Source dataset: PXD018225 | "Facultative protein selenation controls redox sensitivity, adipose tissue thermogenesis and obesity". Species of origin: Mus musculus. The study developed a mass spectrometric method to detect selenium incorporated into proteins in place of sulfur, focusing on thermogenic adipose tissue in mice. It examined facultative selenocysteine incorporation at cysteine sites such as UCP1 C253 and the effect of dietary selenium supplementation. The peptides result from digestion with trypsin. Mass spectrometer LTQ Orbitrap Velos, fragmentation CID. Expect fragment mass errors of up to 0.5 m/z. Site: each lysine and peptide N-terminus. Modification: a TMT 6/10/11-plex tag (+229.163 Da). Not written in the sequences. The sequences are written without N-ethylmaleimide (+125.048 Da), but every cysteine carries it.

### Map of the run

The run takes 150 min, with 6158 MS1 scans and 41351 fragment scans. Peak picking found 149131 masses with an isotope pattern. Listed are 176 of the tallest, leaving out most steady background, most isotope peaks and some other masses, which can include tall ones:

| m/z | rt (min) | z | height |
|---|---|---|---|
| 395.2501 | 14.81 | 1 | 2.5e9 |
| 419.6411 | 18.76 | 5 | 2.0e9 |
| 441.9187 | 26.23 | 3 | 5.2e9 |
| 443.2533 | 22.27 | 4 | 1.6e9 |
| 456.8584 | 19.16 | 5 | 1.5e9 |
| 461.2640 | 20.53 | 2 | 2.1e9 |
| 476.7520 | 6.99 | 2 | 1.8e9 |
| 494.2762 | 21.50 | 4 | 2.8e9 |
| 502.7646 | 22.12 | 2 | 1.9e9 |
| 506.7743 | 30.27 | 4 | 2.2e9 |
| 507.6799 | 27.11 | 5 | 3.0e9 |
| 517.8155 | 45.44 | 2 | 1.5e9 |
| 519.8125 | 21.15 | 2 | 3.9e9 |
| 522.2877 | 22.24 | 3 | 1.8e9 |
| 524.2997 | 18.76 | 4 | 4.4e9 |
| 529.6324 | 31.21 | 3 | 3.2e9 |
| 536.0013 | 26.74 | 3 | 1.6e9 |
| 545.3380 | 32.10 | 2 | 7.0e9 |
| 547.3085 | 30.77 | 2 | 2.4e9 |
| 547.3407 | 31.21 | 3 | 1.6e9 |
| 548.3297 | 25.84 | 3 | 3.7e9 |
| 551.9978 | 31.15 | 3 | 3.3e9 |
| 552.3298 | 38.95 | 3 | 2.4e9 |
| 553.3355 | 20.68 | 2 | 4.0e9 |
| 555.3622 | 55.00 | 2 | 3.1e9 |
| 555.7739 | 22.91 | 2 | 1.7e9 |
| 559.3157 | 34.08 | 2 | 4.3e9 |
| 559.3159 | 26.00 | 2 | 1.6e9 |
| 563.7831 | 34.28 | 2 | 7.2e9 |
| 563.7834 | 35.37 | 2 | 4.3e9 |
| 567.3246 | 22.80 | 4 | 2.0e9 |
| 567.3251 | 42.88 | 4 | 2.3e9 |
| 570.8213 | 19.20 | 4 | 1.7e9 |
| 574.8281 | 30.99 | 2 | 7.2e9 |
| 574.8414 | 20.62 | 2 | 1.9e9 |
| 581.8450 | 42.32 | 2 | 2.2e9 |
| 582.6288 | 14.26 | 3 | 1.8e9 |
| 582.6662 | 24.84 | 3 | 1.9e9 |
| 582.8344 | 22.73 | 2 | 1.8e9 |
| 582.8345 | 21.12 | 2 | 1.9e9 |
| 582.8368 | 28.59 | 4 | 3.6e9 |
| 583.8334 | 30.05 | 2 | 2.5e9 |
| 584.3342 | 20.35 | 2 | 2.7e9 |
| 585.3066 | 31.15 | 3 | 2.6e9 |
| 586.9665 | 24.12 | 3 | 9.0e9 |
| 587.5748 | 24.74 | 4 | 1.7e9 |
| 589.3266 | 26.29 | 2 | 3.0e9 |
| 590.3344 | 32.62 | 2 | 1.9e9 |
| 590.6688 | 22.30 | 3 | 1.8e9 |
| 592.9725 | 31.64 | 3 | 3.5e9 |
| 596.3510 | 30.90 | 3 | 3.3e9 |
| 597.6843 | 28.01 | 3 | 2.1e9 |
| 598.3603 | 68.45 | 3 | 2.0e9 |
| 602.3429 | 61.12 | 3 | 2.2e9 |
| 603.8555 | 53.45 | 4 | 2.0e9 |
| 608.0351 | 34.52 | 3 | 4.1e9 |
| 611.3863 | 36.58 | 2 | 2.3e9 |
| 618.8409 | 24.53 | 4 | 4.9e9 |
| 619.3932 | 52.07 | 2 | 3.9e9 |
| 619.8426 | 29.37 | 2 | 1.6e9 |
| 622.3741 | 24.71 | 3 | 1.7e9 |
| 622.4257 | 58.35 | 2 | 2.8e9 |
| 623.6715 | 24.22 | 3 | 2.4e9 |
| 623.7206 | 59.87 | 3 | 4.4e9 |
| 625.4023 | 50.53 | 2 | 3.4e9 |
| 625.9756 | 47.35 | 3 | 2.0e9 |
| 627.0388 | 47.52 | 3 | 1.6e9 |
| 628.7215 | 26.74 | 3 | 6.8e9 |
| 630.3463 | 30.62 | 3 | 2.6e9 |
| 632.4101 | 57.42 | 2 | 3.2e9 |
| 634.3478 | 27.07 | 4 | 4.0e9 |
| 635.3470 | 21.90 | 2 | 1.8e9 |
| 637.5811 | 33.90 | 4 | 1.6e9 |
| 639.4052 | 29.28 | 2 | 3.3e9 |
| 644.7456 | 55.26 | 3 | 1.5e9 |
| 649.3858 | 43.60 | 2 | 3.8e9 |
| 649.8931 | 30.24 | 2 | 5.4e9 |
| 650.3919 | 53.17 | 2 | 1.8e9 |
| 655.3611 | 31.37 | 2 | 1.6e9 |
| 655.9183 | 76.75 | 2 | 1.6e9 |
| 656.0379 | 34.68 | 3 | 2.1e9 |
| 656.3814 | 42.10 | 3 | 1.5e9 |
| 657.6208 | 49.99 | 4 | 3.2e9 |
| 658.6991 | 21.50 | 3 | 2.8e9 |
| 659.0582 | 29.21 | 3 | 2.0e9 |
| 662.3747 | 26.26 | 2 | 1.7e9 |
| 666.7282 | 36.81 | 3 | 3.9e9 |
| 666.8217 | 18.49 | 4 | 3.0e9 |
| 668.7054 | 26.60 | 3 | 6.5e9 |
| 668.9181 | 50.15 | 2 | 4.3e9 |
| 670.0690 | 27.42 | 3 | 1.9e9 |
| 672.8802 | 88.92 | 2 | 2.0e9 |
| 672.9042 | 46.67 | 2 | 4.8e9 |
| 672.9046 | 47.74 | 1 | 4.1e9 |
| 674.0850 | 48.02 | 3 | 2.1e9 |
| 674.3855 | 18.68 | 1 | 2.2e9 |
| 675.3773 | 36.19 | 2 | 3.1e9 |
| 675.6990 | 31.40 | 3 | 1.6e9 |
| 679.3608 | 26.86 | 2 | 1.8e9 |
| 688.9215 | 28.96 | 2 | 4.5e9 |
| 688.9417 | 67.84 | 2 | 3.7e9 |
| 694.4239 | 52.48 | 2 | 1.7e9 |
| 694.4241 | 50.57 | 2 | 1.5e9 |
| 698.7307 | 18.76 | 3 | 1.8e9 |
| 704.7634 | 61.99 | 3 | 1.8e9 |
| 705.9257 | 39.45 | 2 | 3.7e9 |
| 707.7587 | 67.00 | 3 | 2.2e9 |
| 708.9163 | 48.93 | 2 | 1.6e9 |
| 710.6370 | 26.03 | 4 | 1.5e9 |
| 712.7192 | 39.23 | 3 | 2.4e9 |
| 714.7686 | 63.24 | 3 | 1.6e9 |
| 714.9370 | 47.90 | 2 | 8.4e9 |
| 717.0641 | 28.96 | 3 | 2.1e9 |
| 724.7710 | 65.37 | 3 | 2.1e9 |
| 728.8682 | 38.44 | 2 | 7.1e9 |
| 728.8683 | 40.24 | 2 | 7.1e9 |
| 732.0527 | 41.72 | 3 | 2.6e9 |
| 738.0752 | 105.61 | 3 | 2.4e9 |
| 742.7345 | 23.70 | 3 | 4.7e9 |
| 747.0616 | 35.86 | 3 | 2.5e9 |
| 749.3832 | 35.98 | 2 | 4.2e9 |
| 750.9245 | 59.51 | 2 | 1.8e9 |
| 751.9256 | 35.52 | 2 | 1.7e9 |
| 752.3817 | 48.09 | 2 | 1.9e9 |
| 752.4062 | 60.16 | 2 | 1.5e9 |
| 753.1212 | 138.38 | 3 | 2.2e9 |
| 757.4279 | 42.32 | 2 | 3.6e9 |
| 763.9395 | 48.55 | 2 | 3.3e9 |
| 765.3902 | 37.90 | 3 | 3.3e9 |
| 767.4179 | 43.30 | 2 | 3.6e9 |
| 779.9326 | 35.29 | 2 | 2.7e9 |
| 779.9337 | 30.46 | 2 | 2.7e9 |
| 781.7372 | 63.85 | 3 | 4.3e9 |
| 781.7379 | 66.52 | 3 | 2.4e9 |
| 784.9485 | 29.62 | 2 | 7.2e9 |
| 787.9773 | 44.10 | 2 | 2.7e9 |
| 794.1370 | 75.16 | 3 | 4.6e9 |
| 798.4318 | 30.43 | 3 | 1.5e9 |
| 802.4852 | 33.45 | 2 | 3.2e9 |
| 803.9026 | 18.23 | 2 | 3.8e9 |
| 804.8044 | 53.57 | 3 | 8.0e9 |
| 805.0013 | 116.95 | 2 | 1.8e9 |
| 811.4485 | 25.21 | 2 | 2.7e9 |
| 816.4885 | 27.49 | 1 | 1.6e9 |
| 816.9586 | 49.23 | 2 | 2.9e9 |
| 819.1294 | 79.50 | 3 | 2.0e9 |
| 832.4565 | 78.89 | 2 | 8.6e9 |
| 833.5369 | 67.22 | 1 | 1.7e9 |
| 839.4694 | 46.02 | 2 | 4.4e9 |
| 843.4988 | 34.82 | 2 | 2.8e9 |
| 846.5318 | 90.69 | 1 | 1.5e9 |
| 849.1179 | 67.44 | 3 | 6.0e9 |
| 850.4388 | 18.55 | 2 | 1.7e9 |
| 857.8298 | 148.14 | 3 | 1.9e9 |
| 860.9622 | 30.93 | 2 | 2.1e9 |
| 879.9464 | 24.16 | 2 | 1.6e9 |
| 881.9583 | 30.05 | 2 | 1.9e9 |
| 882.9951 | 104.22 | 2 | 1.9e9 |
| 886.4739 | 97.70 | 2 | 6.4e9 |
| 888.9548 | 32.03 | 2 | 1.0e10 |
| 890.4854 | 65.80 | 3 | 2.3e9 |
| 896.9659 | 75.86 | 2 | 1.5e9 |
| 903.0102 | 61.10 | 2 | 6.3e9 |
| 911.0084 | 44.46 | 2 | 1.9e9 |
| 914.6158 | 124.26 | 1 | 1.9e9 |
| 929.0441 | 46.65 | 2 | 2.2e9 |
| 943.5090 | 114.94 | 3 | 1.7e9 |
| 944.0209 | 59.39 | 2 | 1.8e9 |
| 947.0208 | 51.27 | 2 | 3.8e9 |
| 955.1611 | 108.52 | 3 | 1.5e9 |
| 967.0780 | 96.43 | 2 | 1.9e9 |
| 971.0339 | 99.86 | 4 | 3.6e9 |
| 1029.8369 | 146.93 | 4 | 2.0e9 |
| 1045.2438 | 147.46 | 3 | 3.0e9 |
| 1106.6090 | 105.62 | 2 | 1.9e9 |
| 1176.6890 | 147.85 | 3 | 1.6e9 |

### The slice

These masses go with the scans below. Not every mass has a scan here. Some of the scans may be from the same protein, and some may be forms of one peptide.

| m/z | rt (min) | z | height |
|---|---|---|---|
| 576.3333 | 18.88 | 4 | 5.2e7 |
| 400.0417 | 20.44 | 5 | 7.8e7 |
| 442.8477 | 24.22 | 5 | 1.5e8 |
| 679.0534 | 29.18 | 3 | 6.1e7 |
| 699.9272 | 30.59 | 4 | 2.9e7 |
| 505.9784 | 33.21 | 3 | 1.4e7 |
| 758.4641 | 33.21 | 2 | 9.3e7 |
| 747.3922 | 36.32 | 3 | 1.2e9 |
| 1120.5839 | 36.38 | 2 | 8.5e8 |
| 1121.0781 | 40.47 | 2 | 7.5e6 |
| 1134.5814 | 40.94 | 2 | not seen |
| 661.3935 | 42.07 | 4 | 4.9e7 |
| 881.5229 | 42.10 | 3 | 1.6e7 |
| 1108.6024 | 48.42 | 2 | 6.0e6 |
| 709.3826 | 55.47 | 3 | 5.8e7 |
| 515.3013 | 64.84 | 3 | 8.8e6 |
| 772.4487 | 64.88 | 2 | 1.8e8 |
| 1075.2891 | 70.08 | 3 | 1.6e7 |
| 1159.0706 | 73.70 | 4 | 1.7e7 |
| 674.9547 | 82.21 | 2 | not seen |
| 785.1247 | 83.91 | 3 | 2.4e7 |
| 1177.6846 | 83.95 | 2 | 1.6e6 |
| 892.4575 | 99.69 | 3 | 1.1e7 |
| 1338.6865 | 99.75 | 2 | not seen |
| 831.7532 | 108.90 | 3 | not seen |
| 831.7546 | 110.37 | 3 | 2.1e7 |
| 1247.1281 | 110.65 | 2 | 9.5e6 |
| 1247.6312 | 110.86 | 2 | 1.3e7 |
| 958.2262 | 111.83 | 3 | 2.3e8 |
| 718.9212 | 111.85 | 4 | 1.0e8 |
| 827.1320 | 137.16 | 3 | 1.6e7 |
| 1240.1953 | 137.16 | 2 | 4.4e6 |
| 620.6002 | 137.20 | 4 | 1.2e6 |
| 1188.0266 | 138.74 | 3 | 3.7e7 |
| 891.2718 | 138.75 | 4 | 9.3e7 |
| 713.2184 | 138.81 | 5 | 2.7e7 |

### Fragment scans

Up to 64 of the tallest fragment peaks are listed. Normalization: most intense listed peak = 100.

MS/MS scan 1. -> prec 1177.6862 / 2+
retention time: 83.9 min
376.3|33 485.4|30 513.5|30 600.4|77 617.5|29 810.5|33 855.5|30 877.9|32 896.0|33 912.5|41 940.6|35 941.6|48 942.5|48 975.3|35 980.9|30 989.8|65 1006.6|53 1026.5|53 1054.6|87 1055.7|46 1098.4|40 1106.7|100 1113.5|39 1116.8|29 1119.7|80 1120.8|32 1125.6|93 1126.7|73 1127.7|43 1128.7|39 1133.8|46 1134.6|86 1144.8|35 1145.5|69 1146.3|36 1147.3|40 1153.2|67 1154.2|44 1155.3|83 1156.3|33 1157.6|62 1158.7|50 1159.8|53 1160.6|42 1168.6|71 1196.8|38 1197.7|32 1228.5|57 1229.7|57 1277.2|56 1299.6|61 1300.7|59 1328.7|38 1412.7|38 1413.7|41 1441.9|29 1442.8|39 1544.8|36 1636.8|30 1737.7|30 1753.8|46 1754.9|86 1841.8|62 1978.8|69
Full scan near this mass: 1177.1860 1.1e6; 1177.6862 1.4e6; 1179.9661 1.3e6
Explained peaks:
ion	m/z
y(1)	376.3
y(4)	617.5
y(6)	855.5
y(7)	912.5
y(11)	1300.7
y(12)	1413.7
y(13)	1544.8
y(15)	1754.9
y(15)++	877.9
y(16)	1841.8
y(18)++	1006.6
b(3)	513.5
b(4)	600.4
b(6)	810.5
b(7)	941.6
b(8)	1054.6
b(9)	1125.6
b(10)	1196.8
b(12)	1442.8
b(14)	1636.8
b(15)	1737.7
b(18)	1978.8
b(18)-H2O++	980.9
a(3)	485.4
parent-H2O++	1168.6
b(8) iso1	1055.7
b(9) iso1	1126.7
b(10) iso1	1197.7
ID: LGISPLMLAAMN[+0.9840]GHTAAVK
Confidence: 0.80
Also possible: LGISPLMLAAMNGHTAAVK picked at isotope +1, probability 0.10
Source protein: Ankyrin repeat domain-containing protein 17 (Ankrd17, Q99NH0)

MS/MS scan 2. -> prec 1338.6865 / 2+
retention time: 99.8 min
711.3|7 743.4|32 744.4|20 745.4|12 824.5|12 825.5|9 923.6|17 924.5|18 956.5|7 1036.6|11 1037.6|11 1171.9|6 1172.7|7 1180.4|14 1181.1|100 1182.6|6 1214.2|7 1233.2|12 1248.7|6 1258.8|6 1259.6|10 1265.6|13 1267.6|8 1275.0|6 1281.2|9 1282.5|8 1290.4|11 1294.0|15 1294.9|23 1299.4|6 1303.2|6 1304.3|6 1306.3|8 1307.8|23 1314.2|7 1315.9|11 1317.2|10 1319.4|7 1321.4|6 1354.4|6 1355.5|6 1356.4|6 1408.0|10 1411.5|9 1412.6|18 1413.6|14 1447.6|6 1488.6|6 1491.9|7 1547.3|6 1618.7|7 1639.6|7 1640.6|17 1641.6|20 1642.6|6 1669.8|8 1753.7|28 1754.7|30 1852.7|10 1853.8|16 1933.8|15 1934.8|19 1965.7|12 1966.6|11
Explained peaks:
ion	m/z
y(6)	743.4
y(13)	1355.5
y(14)	1412.6
y(15)	1640.6
y(16)	1753.7
y(17)	1852.7
y(18)	1965.7
y(22)++	1180.4
b(5)	711.3
b(6)	824.5
b(7)	923.6
b(8)	1036.6
b(17)	1933.8
y(6) iso1	744.4
y(13) iso1	1356.4
y(14) iso1	1413.6
y(15) iso1	1641.6
y(16) iso1	1754.7
b(17) iso1	1934.8
y(18) iso1	1966.6
ID: SPPTVLVICGPGNN[+0.9840]GGDGLVCAR
Confidence: 0.75
Also possible: SPPTVLVICGPGN[+0.9840]NGGDGLVCAR, probability 0.10; SPPTVLVICGPGNNGGDGLVCAR picked at isotope +1, probability 0.05
Source protein: NAD(P)H-hydrate epimerase (Naxe, Q8K4Z3)

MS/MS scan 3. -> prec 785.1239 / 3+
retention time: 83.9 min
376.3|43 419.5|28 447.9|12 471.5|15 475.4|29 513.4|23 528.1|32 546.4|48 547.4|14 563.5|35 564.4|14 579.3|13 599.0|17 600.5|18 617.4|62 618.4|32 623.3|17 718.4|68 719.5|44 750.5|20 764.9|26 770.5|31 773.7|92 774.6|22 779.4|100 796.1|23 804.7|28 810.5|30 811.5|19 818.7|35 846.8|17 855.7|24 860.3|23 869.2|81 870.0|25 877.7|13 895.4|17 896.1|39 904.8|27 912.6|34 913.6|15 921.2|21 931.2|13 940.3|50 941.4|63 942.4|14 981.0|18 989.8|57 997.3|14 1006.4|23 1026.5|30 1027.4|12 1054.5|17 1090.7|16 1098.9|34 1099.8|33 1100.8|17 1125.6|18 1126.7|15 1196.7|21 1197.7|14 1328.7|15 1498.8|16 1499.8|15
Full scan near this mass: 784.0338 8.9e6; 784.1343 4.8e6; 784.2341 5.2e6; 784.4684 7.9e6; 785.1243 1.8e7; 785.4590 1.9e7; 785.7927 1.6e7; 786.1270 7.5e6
Explained peaks:
ion	m/z
y(1)	376.3
y(2)	475.4
y(3)	546.4
y(4)	617.4
y(5)	718.4
y(7)	912.6
y(8)	1026.5
y(9)++	579.3
y(15)++	877.7
y(16)++	921.2
y(18)++	1006.4
b(3)	513.4
b(6)	810.5
b(8)	1054.5
b(9)	1125.6
b(9)++	563.5
b(10)	1196.7
b(10)++	599.0
b(13)	1498.8
b(14)++	818.7
b(15)++	869.2
b(16)++	904.8
b(17)++	940.3
b(18)++	989.8
b(17)-H2O++	931.2
y(12)+++ or b(7)++	471.5
b(18)-NH3++ or b(18)-H2O++	981.0
parent-H2O+++	779.4
y(3) iso1	547.4
y(4) iso1	618.4
b(6) iso1	811.5
y(7) iso1	913.6
y(8) iso1	1027.4
b(9) iso1	1126.7
b(10) iso1	1197.7
b(13) iso1	1499.8
ID: LGISPLMLAAMNGHTAAVK
Confidence: 0.99
Source protein: Ankyrin repeat domain-containing protein 17 (Ankrd17, Q99NH0)

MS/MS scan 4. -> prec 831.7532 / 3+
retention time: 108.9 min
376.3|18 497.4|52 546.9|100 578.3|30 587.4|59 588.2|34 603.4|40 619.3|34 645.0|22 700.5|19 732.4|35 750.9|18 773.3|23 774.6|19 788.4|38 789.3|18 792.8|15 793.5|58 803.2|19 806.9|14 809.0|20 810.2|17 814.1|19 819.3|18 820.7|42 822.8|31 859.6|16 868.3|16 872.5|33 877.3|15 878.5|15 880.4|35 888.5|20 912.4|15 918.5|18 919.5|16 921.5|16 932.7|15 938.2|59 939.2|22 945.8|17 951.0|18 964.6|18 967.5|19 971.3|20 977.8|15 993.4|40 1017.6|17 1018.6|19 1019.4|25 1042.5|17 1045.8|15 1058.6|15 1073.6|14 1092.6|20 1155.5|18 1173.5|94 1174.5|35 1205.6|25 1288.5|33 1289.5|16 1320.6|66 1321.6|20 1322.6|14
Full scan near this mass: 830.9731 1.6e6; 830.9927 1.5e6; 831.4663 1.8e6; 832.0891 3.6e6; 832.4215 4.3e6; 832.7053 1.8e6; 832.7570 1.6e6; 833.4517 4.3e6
Explained peaks:
ion	m/z
y(4)	619.3
y(5)	732.4
y(7)	918.5
y(8)	1019.4
y(10)	1173.5
y(10)++	587.4
y(11)	1288.5
y(11)++	645.0
y(13)++	750.9
b(6)	880.4
b(7)	993.4
b(8)	1092.6
b(9)	1205.6
b(10)	1320.6
b(13)++	788.4
b(16)++	938.2
y(10)-H2O	1155.5
b(11)-H2O++	700.5
b(14)-H2O++	822.8
y(10) iso1	1174.5
y(11) iso1	1289.5
b(10) iso1	1321.6
ID: EASFSELVLDPGTSVIDTCR
Confidence: 0.99
Source protein: Tyrosine--tRNA ligase, mitochondrial (Yars2, Q8BYL4)

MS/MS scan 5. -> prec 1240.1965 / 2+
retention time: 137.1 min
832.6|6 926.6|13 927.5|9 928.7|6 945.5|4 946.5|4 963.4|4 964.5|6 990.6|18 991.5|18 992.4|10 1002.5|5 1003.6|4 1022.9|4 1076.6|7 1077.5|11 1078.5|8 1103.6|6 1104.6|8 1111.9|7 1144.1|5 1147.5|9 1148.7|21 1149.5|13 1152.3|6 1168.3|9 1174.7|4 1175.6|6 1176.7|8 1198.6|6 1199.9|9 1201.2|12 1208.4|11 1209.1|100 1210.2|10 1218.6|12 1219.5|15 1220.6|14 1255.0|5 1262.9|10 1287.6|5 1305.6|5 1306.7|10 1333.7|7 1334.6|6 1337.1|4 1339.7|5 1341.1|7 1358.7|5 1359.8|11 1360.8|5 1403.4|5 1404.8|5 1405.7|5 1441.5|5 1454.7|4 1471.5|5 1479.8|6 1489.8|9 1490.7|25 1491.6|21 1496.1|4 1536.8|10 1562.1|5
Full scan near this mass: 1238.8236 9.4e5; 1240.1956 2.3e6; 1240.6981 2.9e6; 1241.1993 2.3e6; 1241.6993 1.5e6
Explained peaks:
ion	m/z
y(7)	990.6
y(8)	1103.6
y(9)	1174.7
b(6)	963.4
b(7)	1076.6
b(8)	1147.5
b(9)	1218.6
b(10)	1305.6
b(12)	1489.8
b(6)-H2O	945.5
b(10)-H2O	1287.6
b(11)-H2O	1358.7
ID: YAICSALAASALPALVM[+15.9949]SK
Confidence: 0.90
Source protein: Large ribosomal subunit protein uL4 (Rpl4, Q9D8E6)

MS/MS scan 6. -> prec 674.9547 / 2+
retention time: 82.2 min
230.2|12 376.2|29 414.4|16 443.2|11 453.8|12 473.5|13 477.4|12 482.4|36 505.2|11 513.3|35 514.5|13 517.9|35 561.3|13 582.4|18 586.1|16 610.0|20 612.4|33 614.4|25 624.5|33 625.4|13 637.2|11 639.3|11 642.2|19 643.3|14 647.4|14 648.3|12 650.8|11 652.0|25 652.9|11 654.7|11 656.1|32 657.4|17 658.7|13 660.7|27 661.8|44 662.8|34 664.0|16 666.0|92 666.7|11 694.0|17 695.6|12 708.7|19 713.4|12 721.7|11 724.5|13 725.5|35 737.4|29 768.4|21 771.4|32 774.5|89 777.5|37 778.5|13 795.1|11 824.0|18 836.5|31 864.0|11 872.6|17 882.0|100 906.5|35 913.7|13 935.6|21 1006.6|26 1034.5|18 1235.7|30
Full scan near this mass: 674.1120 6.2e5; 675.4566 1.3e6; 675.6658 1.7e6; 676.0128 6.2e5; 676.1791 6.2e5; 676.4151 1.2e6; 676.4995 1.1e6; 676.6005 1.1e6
Explained peaks:
ion	m/z
y(1)	376.2
y(2)	477.4
y(3)	624.5
y(4)	737.4
y(5)	836.5
y(6)	935.6
y(7)	1006.6
b(2)	414.4
b(3)	513.3
b(4)	612.4
b(5)	725.5
b(6)	872.6
parent-H2O++	666.0
b(3) iso1	514.5
y(3) iso1	625.4
ID: LAVVLFTK
Confidence: 0.99
Source protein: Retinol dehydrogenase 13 (Rdh13, Q8CEE7)

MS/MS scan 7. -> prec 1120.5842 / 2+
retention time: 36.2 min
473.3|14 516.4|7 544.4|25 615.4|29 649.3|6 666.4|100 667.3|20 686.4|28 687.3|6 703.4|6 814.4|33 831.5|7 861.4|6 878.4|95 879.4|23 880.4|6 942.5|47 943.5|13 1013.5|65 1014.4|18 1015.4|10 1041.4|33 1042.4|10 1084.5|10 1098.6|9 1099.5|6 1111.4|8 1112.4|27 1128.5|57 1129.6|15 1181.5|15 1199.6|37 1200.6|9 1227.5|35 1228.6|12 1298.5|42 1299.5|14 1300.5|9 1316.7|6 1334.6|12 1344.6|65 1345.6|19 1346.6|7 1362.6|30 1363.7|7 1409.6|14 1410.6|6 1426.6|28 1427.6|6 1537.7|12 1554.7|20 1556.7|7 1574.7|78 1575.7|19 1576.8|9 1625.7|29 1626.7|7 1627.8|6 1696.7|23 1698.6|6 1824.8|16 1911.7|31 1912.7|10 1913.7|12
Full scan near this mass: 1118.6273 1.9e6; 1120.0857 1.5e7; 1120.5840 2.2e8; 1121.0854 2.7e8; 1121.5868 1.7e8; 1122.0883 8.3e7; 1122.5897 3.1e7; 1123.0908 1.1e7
Explained peaks:
ion	m/z
y(5)	666.4
y(7)	878.4
y(8)	1041.4
y(9)	1128.5
y(10)	1227.5
y(11)	1298.5
y(12)	1426.6
y(13)	1554.7
y(14)	1625.7
y(15)	1696.7
y(17)	1824.8
b(3)	473.3
b(4)	544.4
b(5)	615.4
b(6)	686.4
b(7)	814.4
b(8)	942.5
b(9)	1013.5
b(11)	1199.6
b(12)	1362.6
b(14)	1574.7
y(5)-NH3	649.3
y(7)-NH3	861.4
y(12)-NH3	1409.6
y(13)-NH3	1537.7
b(11)-H2O	1181.5
b(12)-H2O	1344.6
b(14)-H2O	1556.7
a(4)	516.4
a(10)	1084.5
a(12)	1334.6
y(5) iso1	667.3
b(6) iso1	687.3
y(7) iso1	879.4
b(8) iso1	943.5
b(9) iso1	1014.4
y(8) iso1	1042.4
y(9) iso1	1129.6
b(11) iso1	1200.6
y(10) iso1	1228.6
y(11) iso1	1299.5
b(12) iso1	1363.7
y(12)-NH3 iso1	1410.6
y(12) iso1	1427.6
b(14) iso1	1575.7
y(14) iso1	1626.7
ID: VSGAAAQQAVSYPDNLTYR
Confidence: 0.99
Source protein: Diacylglycerol O-acyltransferase 1 (Dgat1, Q9Z2A7)

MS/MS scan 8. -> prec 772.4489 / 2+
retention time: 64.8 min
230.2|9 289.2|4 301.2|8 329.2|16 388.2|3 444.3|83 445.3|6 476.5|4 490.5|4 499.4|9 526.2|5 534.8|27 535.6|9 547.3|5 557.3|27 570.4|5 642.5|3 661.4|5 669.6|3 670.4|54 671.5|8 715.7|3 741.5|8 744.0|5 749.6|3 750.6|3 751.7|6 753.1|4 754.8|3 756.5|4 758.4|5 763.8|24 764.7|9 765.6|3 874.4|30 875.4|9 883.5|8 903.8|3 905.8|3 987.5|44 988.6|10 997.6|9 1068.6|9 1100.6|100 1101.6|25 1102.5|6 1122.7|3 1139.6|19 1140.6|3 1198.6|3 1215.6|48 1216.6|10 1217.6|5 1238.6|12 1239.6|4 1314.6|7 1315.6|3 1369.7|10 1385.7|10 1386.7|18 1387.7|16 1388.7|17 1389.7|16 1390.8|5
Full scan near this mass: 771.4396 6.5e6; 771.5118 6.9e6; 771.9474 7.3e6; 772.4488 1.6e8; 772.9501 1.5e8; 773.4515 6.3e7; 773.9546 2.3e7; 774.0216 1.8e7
Explained peaks:
ion	m/z
y(5)	547.3
y(6)	661.4
y(8)	874.4
y(9)	987.5
y(10)	1100.6
y(11)	1215.6
b(1)	329.2
b(2)	444.3
b(3)	557.3
b(4)	670.4
b(6)	883.5
b(7)	997.6
b(8)	1068.6
b(9)	1139.6
b(10)	1238.6
b(11)	1369.7
y(2)-NH3	289.2
y(11)-NH3	1198.6
b(9)-NH3	1122.7
a(1)	301.2
a(4)	642.5
a(5)	741.5
b(2) iso1	445.3
b(4) iso1	671.5
y(8) iso1	875.4
y(9) iso1	988.6
y(10) iso1	1101.6
b(9) iso1	1140.6
y(11) iso1	1216.6
b(10) iso1	1239.6
ID: VDILVNNAAVMR
Confidence: 0.99
Source protein: Retinol dehydrogenase 13 (Rdh13, Q8CEE7)

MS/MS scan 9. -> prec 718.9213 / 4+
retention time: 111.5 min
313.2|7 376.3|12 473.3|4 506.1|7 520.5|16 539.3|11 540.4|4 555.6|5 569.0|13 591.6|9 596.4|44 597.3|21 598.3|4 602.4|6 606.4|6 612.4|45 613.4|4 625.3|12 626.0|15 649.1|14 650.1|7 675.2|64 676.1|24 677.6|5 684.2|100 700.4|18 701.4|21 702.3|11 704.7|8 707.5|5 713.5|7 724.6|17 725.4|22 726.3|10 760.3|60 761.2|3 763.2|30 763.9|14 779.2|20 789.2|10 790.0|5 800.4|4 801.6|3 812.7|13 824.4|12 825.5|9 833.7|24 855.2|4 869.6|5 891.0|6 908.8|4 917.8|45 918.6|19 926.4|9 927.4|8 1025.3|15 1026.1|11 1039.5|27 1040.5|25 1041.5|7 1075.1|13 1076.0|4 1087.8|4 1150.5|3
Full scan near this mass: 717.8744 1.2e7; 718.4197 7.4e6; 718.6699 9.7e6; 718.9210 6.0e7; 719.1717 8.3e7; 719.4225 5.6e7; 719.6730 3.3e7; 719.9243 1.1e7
Explained peaks:
ion	m/z
y(1)	376.3
y(2)	539.3
y(3)	596.4
y(4)	725.4
y(5)	824.4
y(6)++	591.6
y(7)++	649.1
y(8)++	713.5
y(9)++	763.2
y(10)++	812.7
y(12)++	917.8
y(12)+++	612.4
b(4)	700.4
b(6)	926.4
b(7)	1039.5
b(9)++	625.3
b(10)++	675.2
b(11)++	724.6
b(12)++	789.2
b(14)++	1025.3
y(4)-H2O	707.5
y(2) iso1	540.4
y(3) iso1	597.3
y(4) iso1	726.3
ID: IEEVPELPLVVEDKVEGYK
Confidence: 0.99
Source protein: Large ribosomal subunit protein uL4 (Rpl4, Q9D8E6)

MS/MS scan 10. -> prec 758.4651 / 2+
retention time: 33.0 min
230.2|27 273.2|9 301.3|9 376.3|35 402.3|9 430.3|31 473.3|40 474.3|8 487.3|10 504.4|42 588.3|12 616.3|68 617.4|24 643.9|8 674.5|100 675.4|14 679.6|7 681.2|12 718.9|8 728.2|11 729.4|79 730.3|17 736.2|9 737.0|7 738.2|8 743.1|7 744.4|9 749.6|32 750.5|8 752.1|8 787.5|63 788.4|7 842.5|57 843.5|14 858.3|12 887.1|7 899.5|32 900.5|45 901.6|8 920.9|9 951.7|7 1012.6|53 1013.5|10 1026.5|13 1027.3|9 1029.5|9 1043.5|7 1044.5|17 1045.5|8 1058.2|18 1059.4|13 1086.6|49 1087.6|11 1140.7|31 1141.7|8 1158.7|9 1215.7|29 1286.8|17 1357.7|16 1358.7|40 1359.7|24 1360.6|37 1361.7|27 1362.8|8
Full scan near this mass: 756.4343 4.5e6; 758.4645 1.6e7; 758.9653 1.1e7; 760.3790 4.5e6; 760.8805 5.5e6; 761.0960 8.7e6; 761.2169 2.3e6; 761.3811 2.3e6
Explained peaks:
ion	m/z
y(1)	376.3
y(2)	504.4
y(3)	617.4
y(4)	674.5
y(5)	787.5
y(6)	900.5
y(7)	1029.5
y(8)	1086.6
y(9)	1215.7
b(1)	301.3
b(2)	430.3
b(4)	616.3
b(5)	729.4
b(6)	842.5
b(7)	899.5
b(8)	1012.6
b(9)	1140.7
a(1)	273.2
a(2)	402.3
a(4)	588.3
b(3) or y(2)-NH3	487.3
parent-H2O++	749.6
y(4) iso1	675.4
b(5) iso1	730.3
y(5) iso1	788.4
b(6) iso1	843.5
y(6) iso1	901.6
b(8) iso1	1013.5
y(8) iso1	1087.6
b(9) iso1	1141.7
ID: AEGEIIGIQK
Confidence: 0.99
Source protein: Transmembrane protein 45B (Tmem45b, Q8VCZ2)

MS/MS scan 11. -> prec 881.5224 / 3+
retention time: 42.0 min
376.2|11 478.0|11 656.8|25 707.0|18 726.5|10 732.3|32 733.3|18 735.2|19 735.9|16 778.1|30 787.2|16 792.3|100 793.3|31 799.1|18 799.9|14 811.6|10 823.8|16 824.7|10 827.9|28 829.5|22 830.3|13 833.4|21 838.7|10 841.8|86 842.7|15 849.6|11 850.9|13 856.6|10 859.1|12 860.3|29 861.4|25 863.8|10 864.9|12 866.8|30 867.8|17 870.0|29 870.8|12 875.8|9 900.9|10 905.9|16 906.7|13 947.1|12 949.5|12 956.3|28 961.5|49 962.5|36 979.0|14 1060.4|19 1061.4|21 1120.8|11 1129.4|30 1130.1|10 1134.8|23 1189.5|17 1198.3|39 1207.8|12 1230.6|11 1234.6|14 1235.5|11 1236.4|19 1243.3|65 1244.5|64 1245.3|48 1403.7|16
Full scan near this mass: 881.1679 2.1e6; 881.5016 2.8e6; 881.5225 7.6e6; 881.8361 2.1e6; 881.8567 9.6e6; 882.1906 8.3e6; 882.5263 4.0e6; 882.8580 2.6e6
Explained peaks:
ion	m/z
y(1)	376.2
y(3)	732.3
y(4)	860.3
y(5)	961.5
y(6)	1060.4
y(8)	1230.6
y(15)++	1129.4
b(4)++	478.0
b(8)++	707.0
b(9)++	735.9
b(10)++	792.3
b(11)++	841.8
b(13)++	956.3
b(9)-H2O++	726.5
b(13)-H2O++	947.1
parent-H2O+++	875.8
y(3) iso1	733.3
y(5) iso1	962.5
ID: RPNKPLFTGLVTQCQK
Confidence: 0.99
Source protein: NAD(P)H-hydrate epimerase (Naxe, Q8K4Z3)

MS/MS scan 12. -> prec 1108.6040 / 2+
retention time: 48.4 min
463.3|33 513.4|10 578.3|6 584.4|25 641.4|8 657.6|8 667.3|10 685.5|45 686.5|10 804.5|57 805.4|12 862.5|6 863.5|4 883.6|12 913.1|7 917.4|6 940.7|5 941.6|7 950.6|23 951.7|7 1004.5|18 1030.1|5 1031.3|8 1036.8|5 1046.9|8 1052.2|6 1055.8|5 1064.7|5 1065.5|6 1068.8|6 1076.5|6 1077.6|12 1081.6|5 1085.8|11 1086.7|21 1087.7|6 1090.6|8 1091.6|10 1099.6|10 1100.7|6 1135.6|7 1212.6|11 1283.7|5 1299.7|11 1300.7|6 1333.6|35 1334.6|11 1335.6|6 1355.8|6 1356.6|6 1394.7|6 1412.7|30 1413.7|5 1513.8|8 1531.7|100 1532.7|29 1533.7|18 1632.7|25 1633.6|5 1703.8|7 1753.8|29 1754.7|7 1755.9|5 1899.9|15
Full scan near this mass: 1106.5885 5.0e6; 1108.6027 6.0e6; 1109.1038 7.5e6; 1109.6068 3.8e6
Explained peaks:
ion	m/z
y(2)	463.3
y(3)	578.3
y(5)	804.5
y(6)	917.4
y(7)	1004.5
y(8)	1135.6
y(10)	1333.6
y(12)	1531.7
y(13)	1632.7
y(14)	1703.8
y(16)	1899.9
y(16)++	950.6
b(3)	513.4
b(4)	584.4
b(5)	685.5
b(7)	883.6
b(9)	1081.6
b(10)	1212.6
b(11)	1299.7
b(12)	1412.7
b(15)	1753.8
y(12)-H2O	1513.8
y(16)-H2O++	941.6
b(12)-H2O	1394.7
a(5)	657.6
b(5)-H2O or y(10)++	667.3
parent-H2O++	1099.6
b(5) iso1	686.5
y(5) iso1	805.4
b(11) iso1	1300.7
y(10) iso1	1334.6
b(12) iso1	1413.7
y(12) iso1	1532.7
y(13) iso1	1633.6
b(15) iso1	1754.7
ID: SPVATPTPTMSLPEDSK
Confidence: 0.99
Source protein: Lipopolysaccharide-binding protein (Lbp, Q61805)

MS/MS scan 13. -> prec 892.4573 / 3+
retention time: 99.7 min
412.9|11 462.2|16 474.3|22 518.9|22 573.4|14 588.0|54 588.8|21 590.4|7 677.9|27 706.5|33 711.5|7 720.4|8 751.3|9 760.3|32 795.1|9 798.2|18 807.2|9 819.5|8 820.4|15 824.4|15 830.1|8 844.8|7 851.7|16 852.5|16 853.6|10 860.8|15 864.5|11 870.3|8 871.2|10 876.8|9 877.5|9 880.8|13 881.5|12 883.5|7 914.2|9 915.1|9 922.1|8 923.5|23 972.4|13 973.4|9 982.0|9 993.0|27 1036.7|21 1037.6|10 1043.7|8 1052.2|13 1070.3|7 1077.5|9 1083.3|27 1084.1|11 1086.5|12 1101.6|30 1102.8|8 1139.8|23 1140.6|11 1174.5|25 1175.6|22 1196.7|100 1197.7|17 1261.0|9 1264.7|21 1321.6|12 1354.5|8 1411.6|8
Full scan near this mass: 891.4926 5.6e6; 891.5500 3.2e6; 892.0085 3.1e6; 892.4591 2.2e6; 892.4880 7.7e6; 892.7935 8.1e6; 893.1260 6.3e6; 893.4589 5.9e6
Explained peaks:
ion	m/z
y(3)	474.3
y(4)	573.4
y(9)	972.4
y(10)	1086.5
y(13)	1354.5
y(13)++	677.9
y(14)	1411.6
y(14)++	706.5
y(15)++	820.4
y(16)++	876.8
y(20)++	1083.3
b(5)	711.5
b(6)	824.4
b(7)	923.5
b(8)	1036.7
b(9)	1264.7
b(10)	1321.6
b(14)++	852.5
b(15)++	881.5
b(19)++	1052.2
b(20)++	1101.6
y(9) iso1	973.4
b(8) iso1	1037.6
ID: SPPTVLVICGPGNNGGDGLVCAR
Confidence: 0.99
Source protein: NAD(P)H-hydrate epimerase (Naxe, Q8K4Z3)

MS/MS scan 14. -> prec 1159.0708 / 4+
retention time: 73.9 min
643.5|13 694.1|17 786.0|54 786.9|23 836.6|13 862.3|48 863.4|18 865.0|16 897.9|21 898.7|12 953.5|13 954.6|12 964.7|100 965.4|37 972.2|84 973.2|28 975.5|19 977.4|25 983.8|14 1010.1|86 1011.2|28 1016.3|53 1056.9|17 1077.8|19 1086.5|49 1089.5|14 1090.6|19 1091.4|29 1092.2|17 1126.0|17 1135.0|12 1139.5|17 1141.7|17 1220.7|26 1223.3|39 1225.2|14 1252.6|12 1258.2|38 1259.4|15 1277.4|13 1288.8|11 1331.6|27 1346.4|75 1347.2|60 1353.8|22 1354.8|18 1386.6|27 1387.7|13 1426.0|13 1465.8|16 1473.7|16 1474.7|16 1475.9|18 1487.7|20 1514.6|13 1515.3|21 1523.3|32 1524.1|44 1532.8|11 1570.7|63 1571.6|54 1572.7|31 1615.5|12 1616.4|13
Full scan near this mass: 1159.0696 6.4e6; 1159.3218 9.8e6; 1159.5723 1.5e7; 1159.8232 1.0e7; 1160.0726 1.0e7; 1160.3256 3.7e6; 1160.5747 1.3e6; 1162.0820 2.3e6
Explained peaks: nothing assigned
ID: no confident match

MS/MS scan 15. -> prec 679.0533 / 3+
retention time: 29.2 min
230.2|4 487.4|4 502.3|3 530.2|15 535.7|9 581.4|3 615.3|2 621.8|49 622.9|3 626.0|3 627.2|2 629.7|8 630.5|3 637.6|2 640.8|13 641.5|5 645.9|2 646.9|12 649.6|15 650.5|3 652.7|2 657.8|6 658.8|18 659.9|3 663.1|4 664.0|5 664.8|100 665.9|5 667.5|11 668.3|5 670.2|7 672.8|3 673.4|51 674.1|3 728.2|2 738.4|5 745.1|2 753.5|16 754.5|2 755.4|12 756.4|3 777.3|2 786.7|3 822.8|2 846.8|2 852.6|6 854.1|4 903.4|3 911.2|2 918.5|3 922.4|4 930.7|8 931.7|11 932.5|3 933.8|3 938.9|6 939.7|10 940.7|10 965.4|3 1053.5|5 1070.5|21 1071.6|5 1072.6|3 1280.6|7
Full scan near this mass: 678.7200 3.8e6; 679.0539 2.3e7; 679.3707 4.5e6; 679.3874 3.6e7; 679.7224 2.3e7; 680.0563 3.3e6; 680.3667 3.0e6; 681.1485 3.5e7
Explained peaks: nothing assigned
ID: unassigned

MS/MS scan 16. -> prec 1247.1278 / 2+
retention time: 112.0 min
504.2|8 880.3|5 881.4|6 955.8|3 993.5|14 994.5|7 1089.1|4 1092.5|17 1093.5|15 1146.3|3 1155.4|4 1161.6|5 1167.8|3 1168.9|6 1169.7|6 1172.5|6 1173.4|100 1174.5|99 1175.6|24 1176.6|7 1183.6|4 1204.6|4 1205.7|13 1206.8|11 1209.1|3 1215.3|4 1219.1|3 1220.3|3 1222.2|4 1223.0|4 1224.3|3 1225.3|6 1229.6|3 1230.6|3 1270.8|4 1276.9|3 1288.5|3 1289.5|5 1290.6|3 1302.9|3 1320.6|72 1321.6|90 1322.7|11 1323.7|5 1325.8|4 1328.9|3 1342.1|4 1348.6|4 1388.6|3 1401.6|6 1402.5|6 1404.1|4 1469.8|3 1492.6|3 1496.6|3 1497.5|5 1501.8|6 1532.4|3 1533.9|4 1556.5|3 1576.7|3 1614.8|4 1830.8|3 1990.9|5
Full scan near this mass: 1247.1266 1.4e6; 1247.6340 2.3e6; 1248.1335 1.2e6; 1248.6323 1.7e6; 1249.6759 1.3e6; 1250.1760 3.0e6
Same neutral mass as scan 4, in a different charge state, but 3 min later. The peaks in common include scan 4's b(6), b(7), b(8), b(9), b(10), y(10) and y(11).
Explained peaks:
ion	m/z
y(3)	504.2
y(10)	1173.4
y(11)	1288.5
y(12)	1401.6
b(6)	880.3
b(7)	993.5
b(8)	1092.5
b(9)	1205.7
b(10)	1320.6
y(10)-H2O	1155.4
b(7) iso1	994.5
b(8) iso1	1093.5
b(9) iso1	1206.8
y(12) iso1	1402.5
ID: EASFSELVLDPGTSVIDTCR
Confidence: 0.90
Source protein: Tyrosine--tRNA ligase, mitochondrial (Yars2, Q8BYL4)

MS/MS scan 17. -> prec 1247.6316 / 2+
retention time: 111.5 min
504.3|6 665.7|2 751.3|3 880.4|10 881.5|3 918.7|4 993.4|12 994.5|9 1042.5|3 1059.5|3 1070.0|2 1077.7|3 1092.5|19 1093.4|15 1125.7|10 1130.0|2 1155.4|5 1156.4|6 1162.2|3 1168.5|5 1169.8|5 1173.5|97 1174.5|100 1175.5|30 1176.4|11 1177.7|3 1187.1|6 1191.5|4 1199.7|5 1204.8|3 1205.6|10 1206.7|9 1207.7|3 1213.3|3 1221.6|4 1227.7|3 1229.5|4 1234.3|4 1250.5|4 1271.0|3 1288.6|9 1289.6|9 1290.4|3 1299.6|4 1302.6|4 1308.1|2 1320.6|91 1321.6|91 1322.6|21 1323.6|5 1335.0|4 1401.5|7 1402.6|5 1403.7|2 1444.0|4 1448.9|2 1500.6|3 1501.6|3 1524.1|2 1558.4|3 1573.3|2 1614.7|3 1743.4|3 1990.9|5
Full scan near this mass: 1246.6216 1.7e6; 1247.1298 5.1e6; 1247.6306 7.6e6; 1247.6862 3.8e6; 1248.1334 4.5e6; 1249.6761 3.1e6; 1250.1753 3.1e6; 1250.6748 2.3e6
Explained peaks:
ion	m/z
y(3)	504.3
y(10)	1173.5
y(11)	1288.6
y(12)	1401.5
y(13)	1500.6
b(5)	751.3
b(6)	880.4
b(7)	993.4
b(8)	1092.5
b(9)	1205.6
b(10)	1320.6
y(10)-H2O	1155.4
y(10)-NH3	1156.4
b(10)-H2O	1302.6
a(9)	1177.7
b(6) iso1	881.5
b(7) iso1	994.5
b(8) iso1	1093.4
b(9) iso1	1206.7
y(11) iso1	1289.6
b(10) iso1	1321.6
y(12) iso1	1402.6
y(13) iso1	1501.6
ID: EASFSELVLDPGTSVIDTCR picked at isotope +1
Confidence: 0.90
Source protein: Tyrosine--tRNA ligase, mitochondrial (Yars2, Q8BYL4)

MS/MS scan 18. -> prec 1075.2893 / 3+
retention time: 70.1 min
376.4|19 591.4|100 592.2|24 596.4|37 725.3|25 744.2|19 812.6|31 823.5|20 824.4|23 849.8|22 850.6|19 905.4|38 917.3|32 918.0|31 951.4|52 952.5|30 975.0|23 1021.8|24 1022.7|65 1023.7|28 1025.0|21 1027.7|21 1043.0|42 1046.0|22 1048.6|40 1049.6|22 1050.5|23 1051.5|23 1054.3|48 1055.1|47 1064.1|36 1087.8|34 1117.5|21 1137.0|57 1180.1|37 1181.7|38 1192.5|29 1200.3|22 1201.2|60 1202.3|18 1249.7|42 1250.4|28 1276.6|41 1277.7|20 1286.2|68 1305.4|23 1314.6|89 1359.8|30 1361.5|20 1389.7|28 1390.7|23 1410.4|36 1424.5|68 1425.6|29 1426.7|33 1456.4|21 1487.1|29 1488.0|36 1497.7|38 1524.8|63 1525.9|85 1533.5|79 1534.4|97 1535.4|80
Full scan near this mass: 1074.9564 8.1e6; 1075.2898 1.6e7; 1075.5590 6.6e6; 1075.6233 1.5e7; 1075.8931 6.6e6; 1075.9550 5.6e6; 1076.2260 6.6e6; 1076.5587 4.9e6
Explained peaks:
ion	m/z
y(1)	376.4
y(3)	596.4
y(4)	725.3
y(5)	824.4
y(6)	1181.7
y(6)++	591.4
y(9)	1524.8
y(10)++	812.6
y(12)++	917.3
y(16)++	1137.0
y(17)++	1201.2
b(6)	951.4
b(7)	1050.5
b(9)	1276.6
b(10)	1389.7
b(11)++	744.2
b(13)++	849.8
b(16)++	1021.8
b(17)++	1200.3
b(18)++	1249.7
b(19)++	1314.6
b(21)++	1424.5
b(19)-H2O++	1305.4
b(6) iso1	952.5
b(9) iso1	1277.7
b(10) iso1	1390.7
ID: GHRIEEVPELPLVVEDKVEGYK picked at isotope +1
Confidence: 0.99
Source protein: Large ribosomal subunit protein uL4 (Rpl4, Q9D8E6)

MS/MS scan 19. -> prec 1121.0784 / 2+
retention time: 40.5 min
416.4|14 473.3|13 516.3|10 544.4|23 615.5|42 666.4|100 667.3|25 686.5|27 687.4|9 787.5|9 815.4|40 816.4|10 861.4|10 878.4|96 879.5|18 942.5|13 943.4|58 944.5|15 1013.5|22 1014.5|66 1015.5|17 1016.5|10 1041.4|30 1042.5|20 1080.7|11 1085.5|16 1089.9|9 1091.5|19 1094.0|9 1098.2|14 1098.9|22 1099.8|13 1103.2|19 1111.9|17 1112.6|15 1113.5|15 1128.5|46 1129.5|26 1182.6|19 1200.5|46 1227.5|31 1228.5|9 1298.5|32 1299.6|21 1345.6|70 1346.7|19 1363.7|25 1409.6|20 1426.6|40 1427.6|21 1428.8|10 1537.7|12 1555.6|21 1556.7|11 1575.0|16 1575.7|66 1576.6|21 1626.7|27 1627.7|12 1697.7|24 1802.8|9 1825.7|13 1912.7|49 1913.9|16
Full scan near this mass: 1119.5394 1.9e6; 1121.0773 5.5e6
Compared with scan 7, this peptide measures about 0.99 Da heavier. Recurring here: that scan's b(6), y(5), y(7), y(8), y(9), y(10), y(11) and y(12).
Explained peaks:
ion	m/z
y(5)	666.4
y(7)	878.4
y(8)	1041.4
y(9)	1128.5
y(10)	1227.5
y(11)	1298.5
y(12)	1426.6
y(13)	1555.6
y(14)	1626.7
y(15)	1697.7
y(17)	1825.7
y(18)	1912.7
b(3)	473.3
b(4)	544.4
b(5)	615.5
b(6)	686.5
b(7)	815.4
b(8)	943.4
b(9)	1014.5
b(11)	1200.5
b(12)	1363.7
b(14)	1575.7
b(16)	1802.8
y(7)-NH3	861.4
y(12)-NH3	1409.6
y(13)-H2O	1537.7
b(11)-H2O	1182.6
b(12)-H2O	1345.6
a(4)	516.3
a(7)	787.5
a(10)	1085.5
parent-H2O++	1111.9
y(5) iso1	667.3
b(6) iso1	687.4
b(7) iso1	816.4
y(7) iso1	879.5
b(8) iso1	944.5
b(9) iso1	1015.5
y(8) iso1	1042.5
y(9) iso1	1129.5
y(10) iso1	1228.5
y(11) iso1	1299.6
y(12) iso1	1427.6
y(13) iso1	1556.7
b(14) iso1	1576.6
y(14) iso1	1627.7
y(18) iso1	1913.9
ID: VSGAAAQ[+0.9840]QAVSYPDNLTYR
Confidence: 0.95
Source protein: Diacylglycerol O-acyltransferase 1 (Dgat1, Q9Z2A7)

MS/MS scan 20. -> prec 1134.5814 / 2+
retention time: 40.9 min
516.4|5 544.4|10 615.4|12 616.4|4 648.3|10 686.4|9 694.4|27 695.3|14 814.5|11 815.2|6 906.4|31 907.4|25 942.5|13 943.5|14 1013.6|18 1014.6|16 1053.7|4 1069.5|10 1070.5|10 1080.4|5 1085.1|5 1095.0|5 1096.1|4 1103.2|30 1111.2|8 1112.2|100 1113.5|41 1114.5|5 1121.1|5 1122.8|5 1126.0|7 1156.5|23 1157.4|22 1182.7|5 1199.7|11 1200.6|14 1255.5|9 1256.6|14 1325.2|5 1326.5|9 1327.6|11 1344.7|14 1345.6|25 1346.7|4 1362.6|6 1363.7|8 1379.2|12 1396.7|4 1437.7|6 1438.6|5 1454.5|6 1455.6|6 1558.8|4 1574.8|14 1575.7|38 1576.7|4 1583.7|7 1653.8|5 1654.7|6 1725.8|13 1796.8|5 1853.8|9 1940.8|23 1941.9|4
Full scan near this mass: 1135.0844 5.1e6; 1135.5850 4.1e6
Compared with scan 7, this peptide measures about 27.99 Da heavier. The peaks in common include that scan's b(5), b(6), b(7), b(8), b(9), b(11), b(12) and b(14). Shifted by that mass: scan 7's y(5) to 694.4, y(7) to 906.4, y(8) to 1069.5, y(9) to 1156.5, y(10) to 1255.5.
Explained peaks:
ion	m/z
y(5)	694.4
y(7)	906.4
y(8)	1069.5
y(9)	1156.5
y(10)	1255.5
y(11)	1326.5
y(14)	1653.8
b(4)	544.4
b(5)	615.4
b(6)	686.4
b(7)	814.5
b(8)	942.5
b(9)	1013.6
b(11)	1199.7
b(12)	1362.6
b(14)	1574.8
y(12)-NH3	1437.7
b(11)-NH3	1182.7
b(12)-H2O	1344.7
b(12)-NH3	1345.6
a(4)	516.4
b(5) iso1	616.4
y(5) iso1	695.3
b(12)-NH3 iso1	1346.7
y(12)-NH3 iso1	1438.6
ID: VSGAAAQQAVSYPDNLT[+27.9949]YR
Confidence: 0.85
Source protein: Diacylglycerol O-acyltransferase 1 (Dgat1, Q9Z2A7)

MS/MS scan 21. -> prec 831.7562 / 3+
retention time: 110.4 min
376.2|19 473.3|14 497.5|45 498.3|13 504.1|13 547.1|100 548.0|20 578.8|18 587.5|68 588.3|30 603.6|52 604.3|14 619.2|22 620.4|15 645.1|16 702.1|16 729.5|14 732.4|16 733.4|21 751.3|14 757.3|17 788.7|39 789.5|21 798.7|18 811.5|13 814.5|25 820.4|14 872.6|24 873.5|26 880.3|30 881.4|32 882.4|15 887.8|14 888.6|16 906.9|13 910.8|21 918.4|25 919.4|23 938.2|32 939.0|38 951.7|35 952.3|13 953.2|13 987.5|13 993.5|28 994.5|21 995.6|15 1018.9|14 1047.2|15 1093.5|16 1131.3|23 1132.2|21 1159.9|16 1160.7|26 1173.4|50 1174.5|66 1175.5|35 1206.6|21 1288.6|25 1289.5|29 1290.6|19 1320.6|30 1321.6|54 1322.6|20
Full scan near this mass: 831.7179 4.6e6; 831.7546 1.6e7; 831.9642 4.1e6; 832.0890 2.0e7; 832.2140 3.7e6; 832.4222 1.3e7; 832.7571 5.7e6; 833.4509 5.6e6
Same neutral mass as scan 16, at another charge, but 2 min earlier. The peaks in common include that scan's b(6), b(7), b(10), y(3), y(10) and y(11).
Explained peaks:
ion	m/z
y(3)	504.1
y(4)	619.2
y(5)	732.4
y(7)	918.4
y(10)	1173.4
y(10)++	587.5
y(11)	1288.6
y(11)++	645.1
b(5)	751.3
b(6)	880.3
b(7)	993.5
b(10)	1320.6
b(13)++	788.7
b(15)++	881.4
b(16)++	938.2
b(19)++	1159.9
b(5)-H2O	733.4
b(7) iso1	994.5
ID: EASFSELVLDPGTSVIDTCR
Confidence: 0.90
Source protein: Tyrosine--tRNA ligase, mitochondrial (Yars2, Q8BYL4)

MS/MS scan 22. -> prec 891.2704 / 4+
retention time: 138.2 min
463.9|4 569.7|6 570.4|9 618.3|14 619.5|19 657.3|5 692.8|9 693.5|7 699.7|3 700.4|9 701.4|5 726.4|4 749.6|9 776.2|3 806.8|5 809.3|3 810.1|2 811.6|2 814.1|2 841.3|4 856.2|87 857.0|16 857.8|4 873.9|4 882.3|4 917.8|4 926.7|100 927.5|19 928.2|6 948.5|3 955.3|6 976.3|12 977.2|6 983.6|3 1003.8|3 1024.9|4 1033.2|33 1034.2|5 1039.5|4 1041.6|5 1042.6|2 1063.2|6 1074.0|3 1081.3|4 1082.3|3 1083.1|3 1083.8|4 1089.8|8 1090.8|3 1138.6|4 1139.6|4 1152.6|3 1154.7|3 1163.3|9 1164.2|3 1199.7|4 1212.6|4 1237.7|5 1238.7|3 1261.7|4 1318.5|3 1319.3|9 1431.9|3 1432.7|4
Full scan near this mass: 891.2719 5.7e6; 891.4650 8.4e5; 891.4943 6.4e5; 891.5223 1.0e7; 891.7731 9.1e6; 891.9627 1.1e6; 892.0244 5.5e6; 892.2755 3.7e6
Explained peaks:
ion	m/z
y(4)	700.4
y(6)	926.7
y(7)	1041.6
y(13)++	976.3
y(14)++	1033.2
y(15)++	1089.8
y(16)++	1163.3
b(3)	570.4
b(4)	657.3
b(8)	1039.5
b(9)	1138.6
b(10)	1237.7
b(10)++	619.5
b(12)++	749.6
b(14)++	856.2
b(22)++	1431.9
y(4) iso1	701.4
y(6) iso1	927.5
y(7) iso1	1042.6
b(10) iso1	1238.7
ID: NLISPDLGVVFLNVPENLKDPEPNIK
Confidence: 0.99
Source protein: Microtubule-associated protein 1B (Map1b, P14873)

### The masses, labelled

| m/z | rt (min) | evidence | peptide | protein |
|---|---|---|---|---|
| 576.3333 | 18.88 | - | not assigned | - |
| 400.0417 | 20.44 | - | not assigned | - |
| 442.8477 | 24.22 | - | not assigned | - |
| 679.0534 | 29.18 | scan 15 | not assigned | - |
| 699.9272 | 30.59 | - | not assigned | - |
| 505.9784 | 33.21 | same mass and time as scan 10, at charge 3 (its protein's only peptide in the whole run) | AEGEIIGIQK | Tmem45b (rests on one peptide) |
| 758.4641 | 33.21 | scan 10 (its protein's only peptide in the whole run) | AEGEIIGIQK | Tmem45b (rests on one peptide) |
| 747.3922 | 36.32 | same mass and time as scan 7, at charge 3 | VSGAAAQQAVSYPDNLTYR | Dgat1 |
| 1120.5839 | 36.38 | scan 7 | VSGAAAQQAVSYPDNLTYR | Dgat1 |
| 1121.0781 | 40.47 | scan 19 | VSGAAAQ[+0.9840]QAVSYPDNLTYR | Dgat1 |
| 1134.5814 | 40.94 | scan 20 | VSGAAAQQAVSYPDNLT[+27.9949]YR | Dgat1 |
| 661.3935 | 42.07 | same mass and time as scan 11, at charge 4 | RPNKPLFTGLVTQCQK | Naxe |
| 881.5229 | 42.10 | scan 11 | RPNKPLFTGLVTQCQK | Naxe |
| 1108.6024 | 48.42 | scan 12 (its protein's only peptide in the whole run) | SPVATPTPTMSLPEDSK | Lbp (rests on one peptide) |
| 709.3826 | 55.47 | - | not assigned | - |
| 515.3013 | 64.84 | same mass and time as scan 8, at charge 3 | VDILVNNAAVMR | Rdh13 |
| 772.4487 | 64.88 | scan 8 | VDILVNNAAVMR | Rdh13 |
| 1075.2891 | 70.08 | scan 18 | GHRIEEVPELPLVVEDKVEGYK picked at isotope +1 | Rpl4 |
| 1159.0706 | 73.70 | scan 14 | not assigned | - |
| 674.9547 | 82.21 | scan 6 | LAVVLFTK | Rdh13 |
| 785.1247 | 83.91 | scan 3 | LGISPLMLAAMNGHTAAVK | Ankrd17 |
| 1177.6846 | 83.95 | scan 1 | LGISPLMLAAMN[+0.9840]GHTAAVK (uncertain) | Ankrd17 |
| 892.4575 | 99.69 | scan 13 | SPPTVLVICGPGNNGGDGLVCAR | Naxe |
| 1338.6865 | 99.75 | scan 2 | SPPTVLVICGPGNN[+0.9840]GGDGLVCAR (uncertain) | Naxe |
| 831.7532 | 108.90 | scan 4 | EASFSELVLDPGTSVIDTCR | Yars2 |
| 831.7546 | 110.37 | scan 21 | EASFSELVLDPGTSVIDTCR | Yars2 |
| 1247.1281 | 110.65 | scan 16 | EASFSELVLDPGTSVIDTCR | Yars2 |
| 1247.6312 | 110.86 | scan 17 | EASFSELVLDPGTSVIDTCR picked at isotope +1 | Yars2 |
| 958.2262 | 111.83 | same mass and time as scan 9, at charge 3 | IEEVPELPLVVEDKVEGYK | Rpl4 |
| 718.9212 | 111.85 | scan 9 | IEEVPELPLVVEDKVEGYK | Rpl4 |
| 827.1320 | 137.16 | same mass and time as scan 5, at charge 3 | YAICSALAASALPALVM[+15.9949]SK | Rpl4 |
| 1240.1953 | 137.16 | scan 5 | YAICSALAASALPALVM[+15.9949]SK | Rpl4 |
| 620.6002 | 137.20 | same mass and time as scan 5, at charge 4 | YAICSALAASALPALVM[+15.9949]SK | Rpl4 |
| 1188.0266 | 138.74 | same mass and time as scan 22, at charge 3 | NLISPDLGVVFLNVPENLKDPEPNIK | Map1b |
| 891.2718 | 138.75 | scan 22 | NLISPDLGVVFLNVPENLKDPEPNIK | Map1b |
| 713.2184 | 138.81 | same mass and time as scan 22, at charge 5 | NLISPDLGVVFLNVPENLKDPEPNIK | Map1b |

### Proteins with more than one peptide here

- Scans 2, 11 and 13: 2 peptides of NAD(P)H-hydrate epimerase (Naxe, Q8K4Z3). These scans cover residues 101-123 and 139-154 of its 282 residues.
- Scans 5, 9 and 18: 3 peptides of Large ribosomal subunit protein uL4 (Rpl4, Q9D8E6). These scans cover residues 122-162 of its 419 residues.
- Scans 6 and 8: 2 peptides of Retinol dehydrogenase 13 (Rdh13, Q8CEE7). These scans cover residues 118-129 and 205-212 of its 334 residues.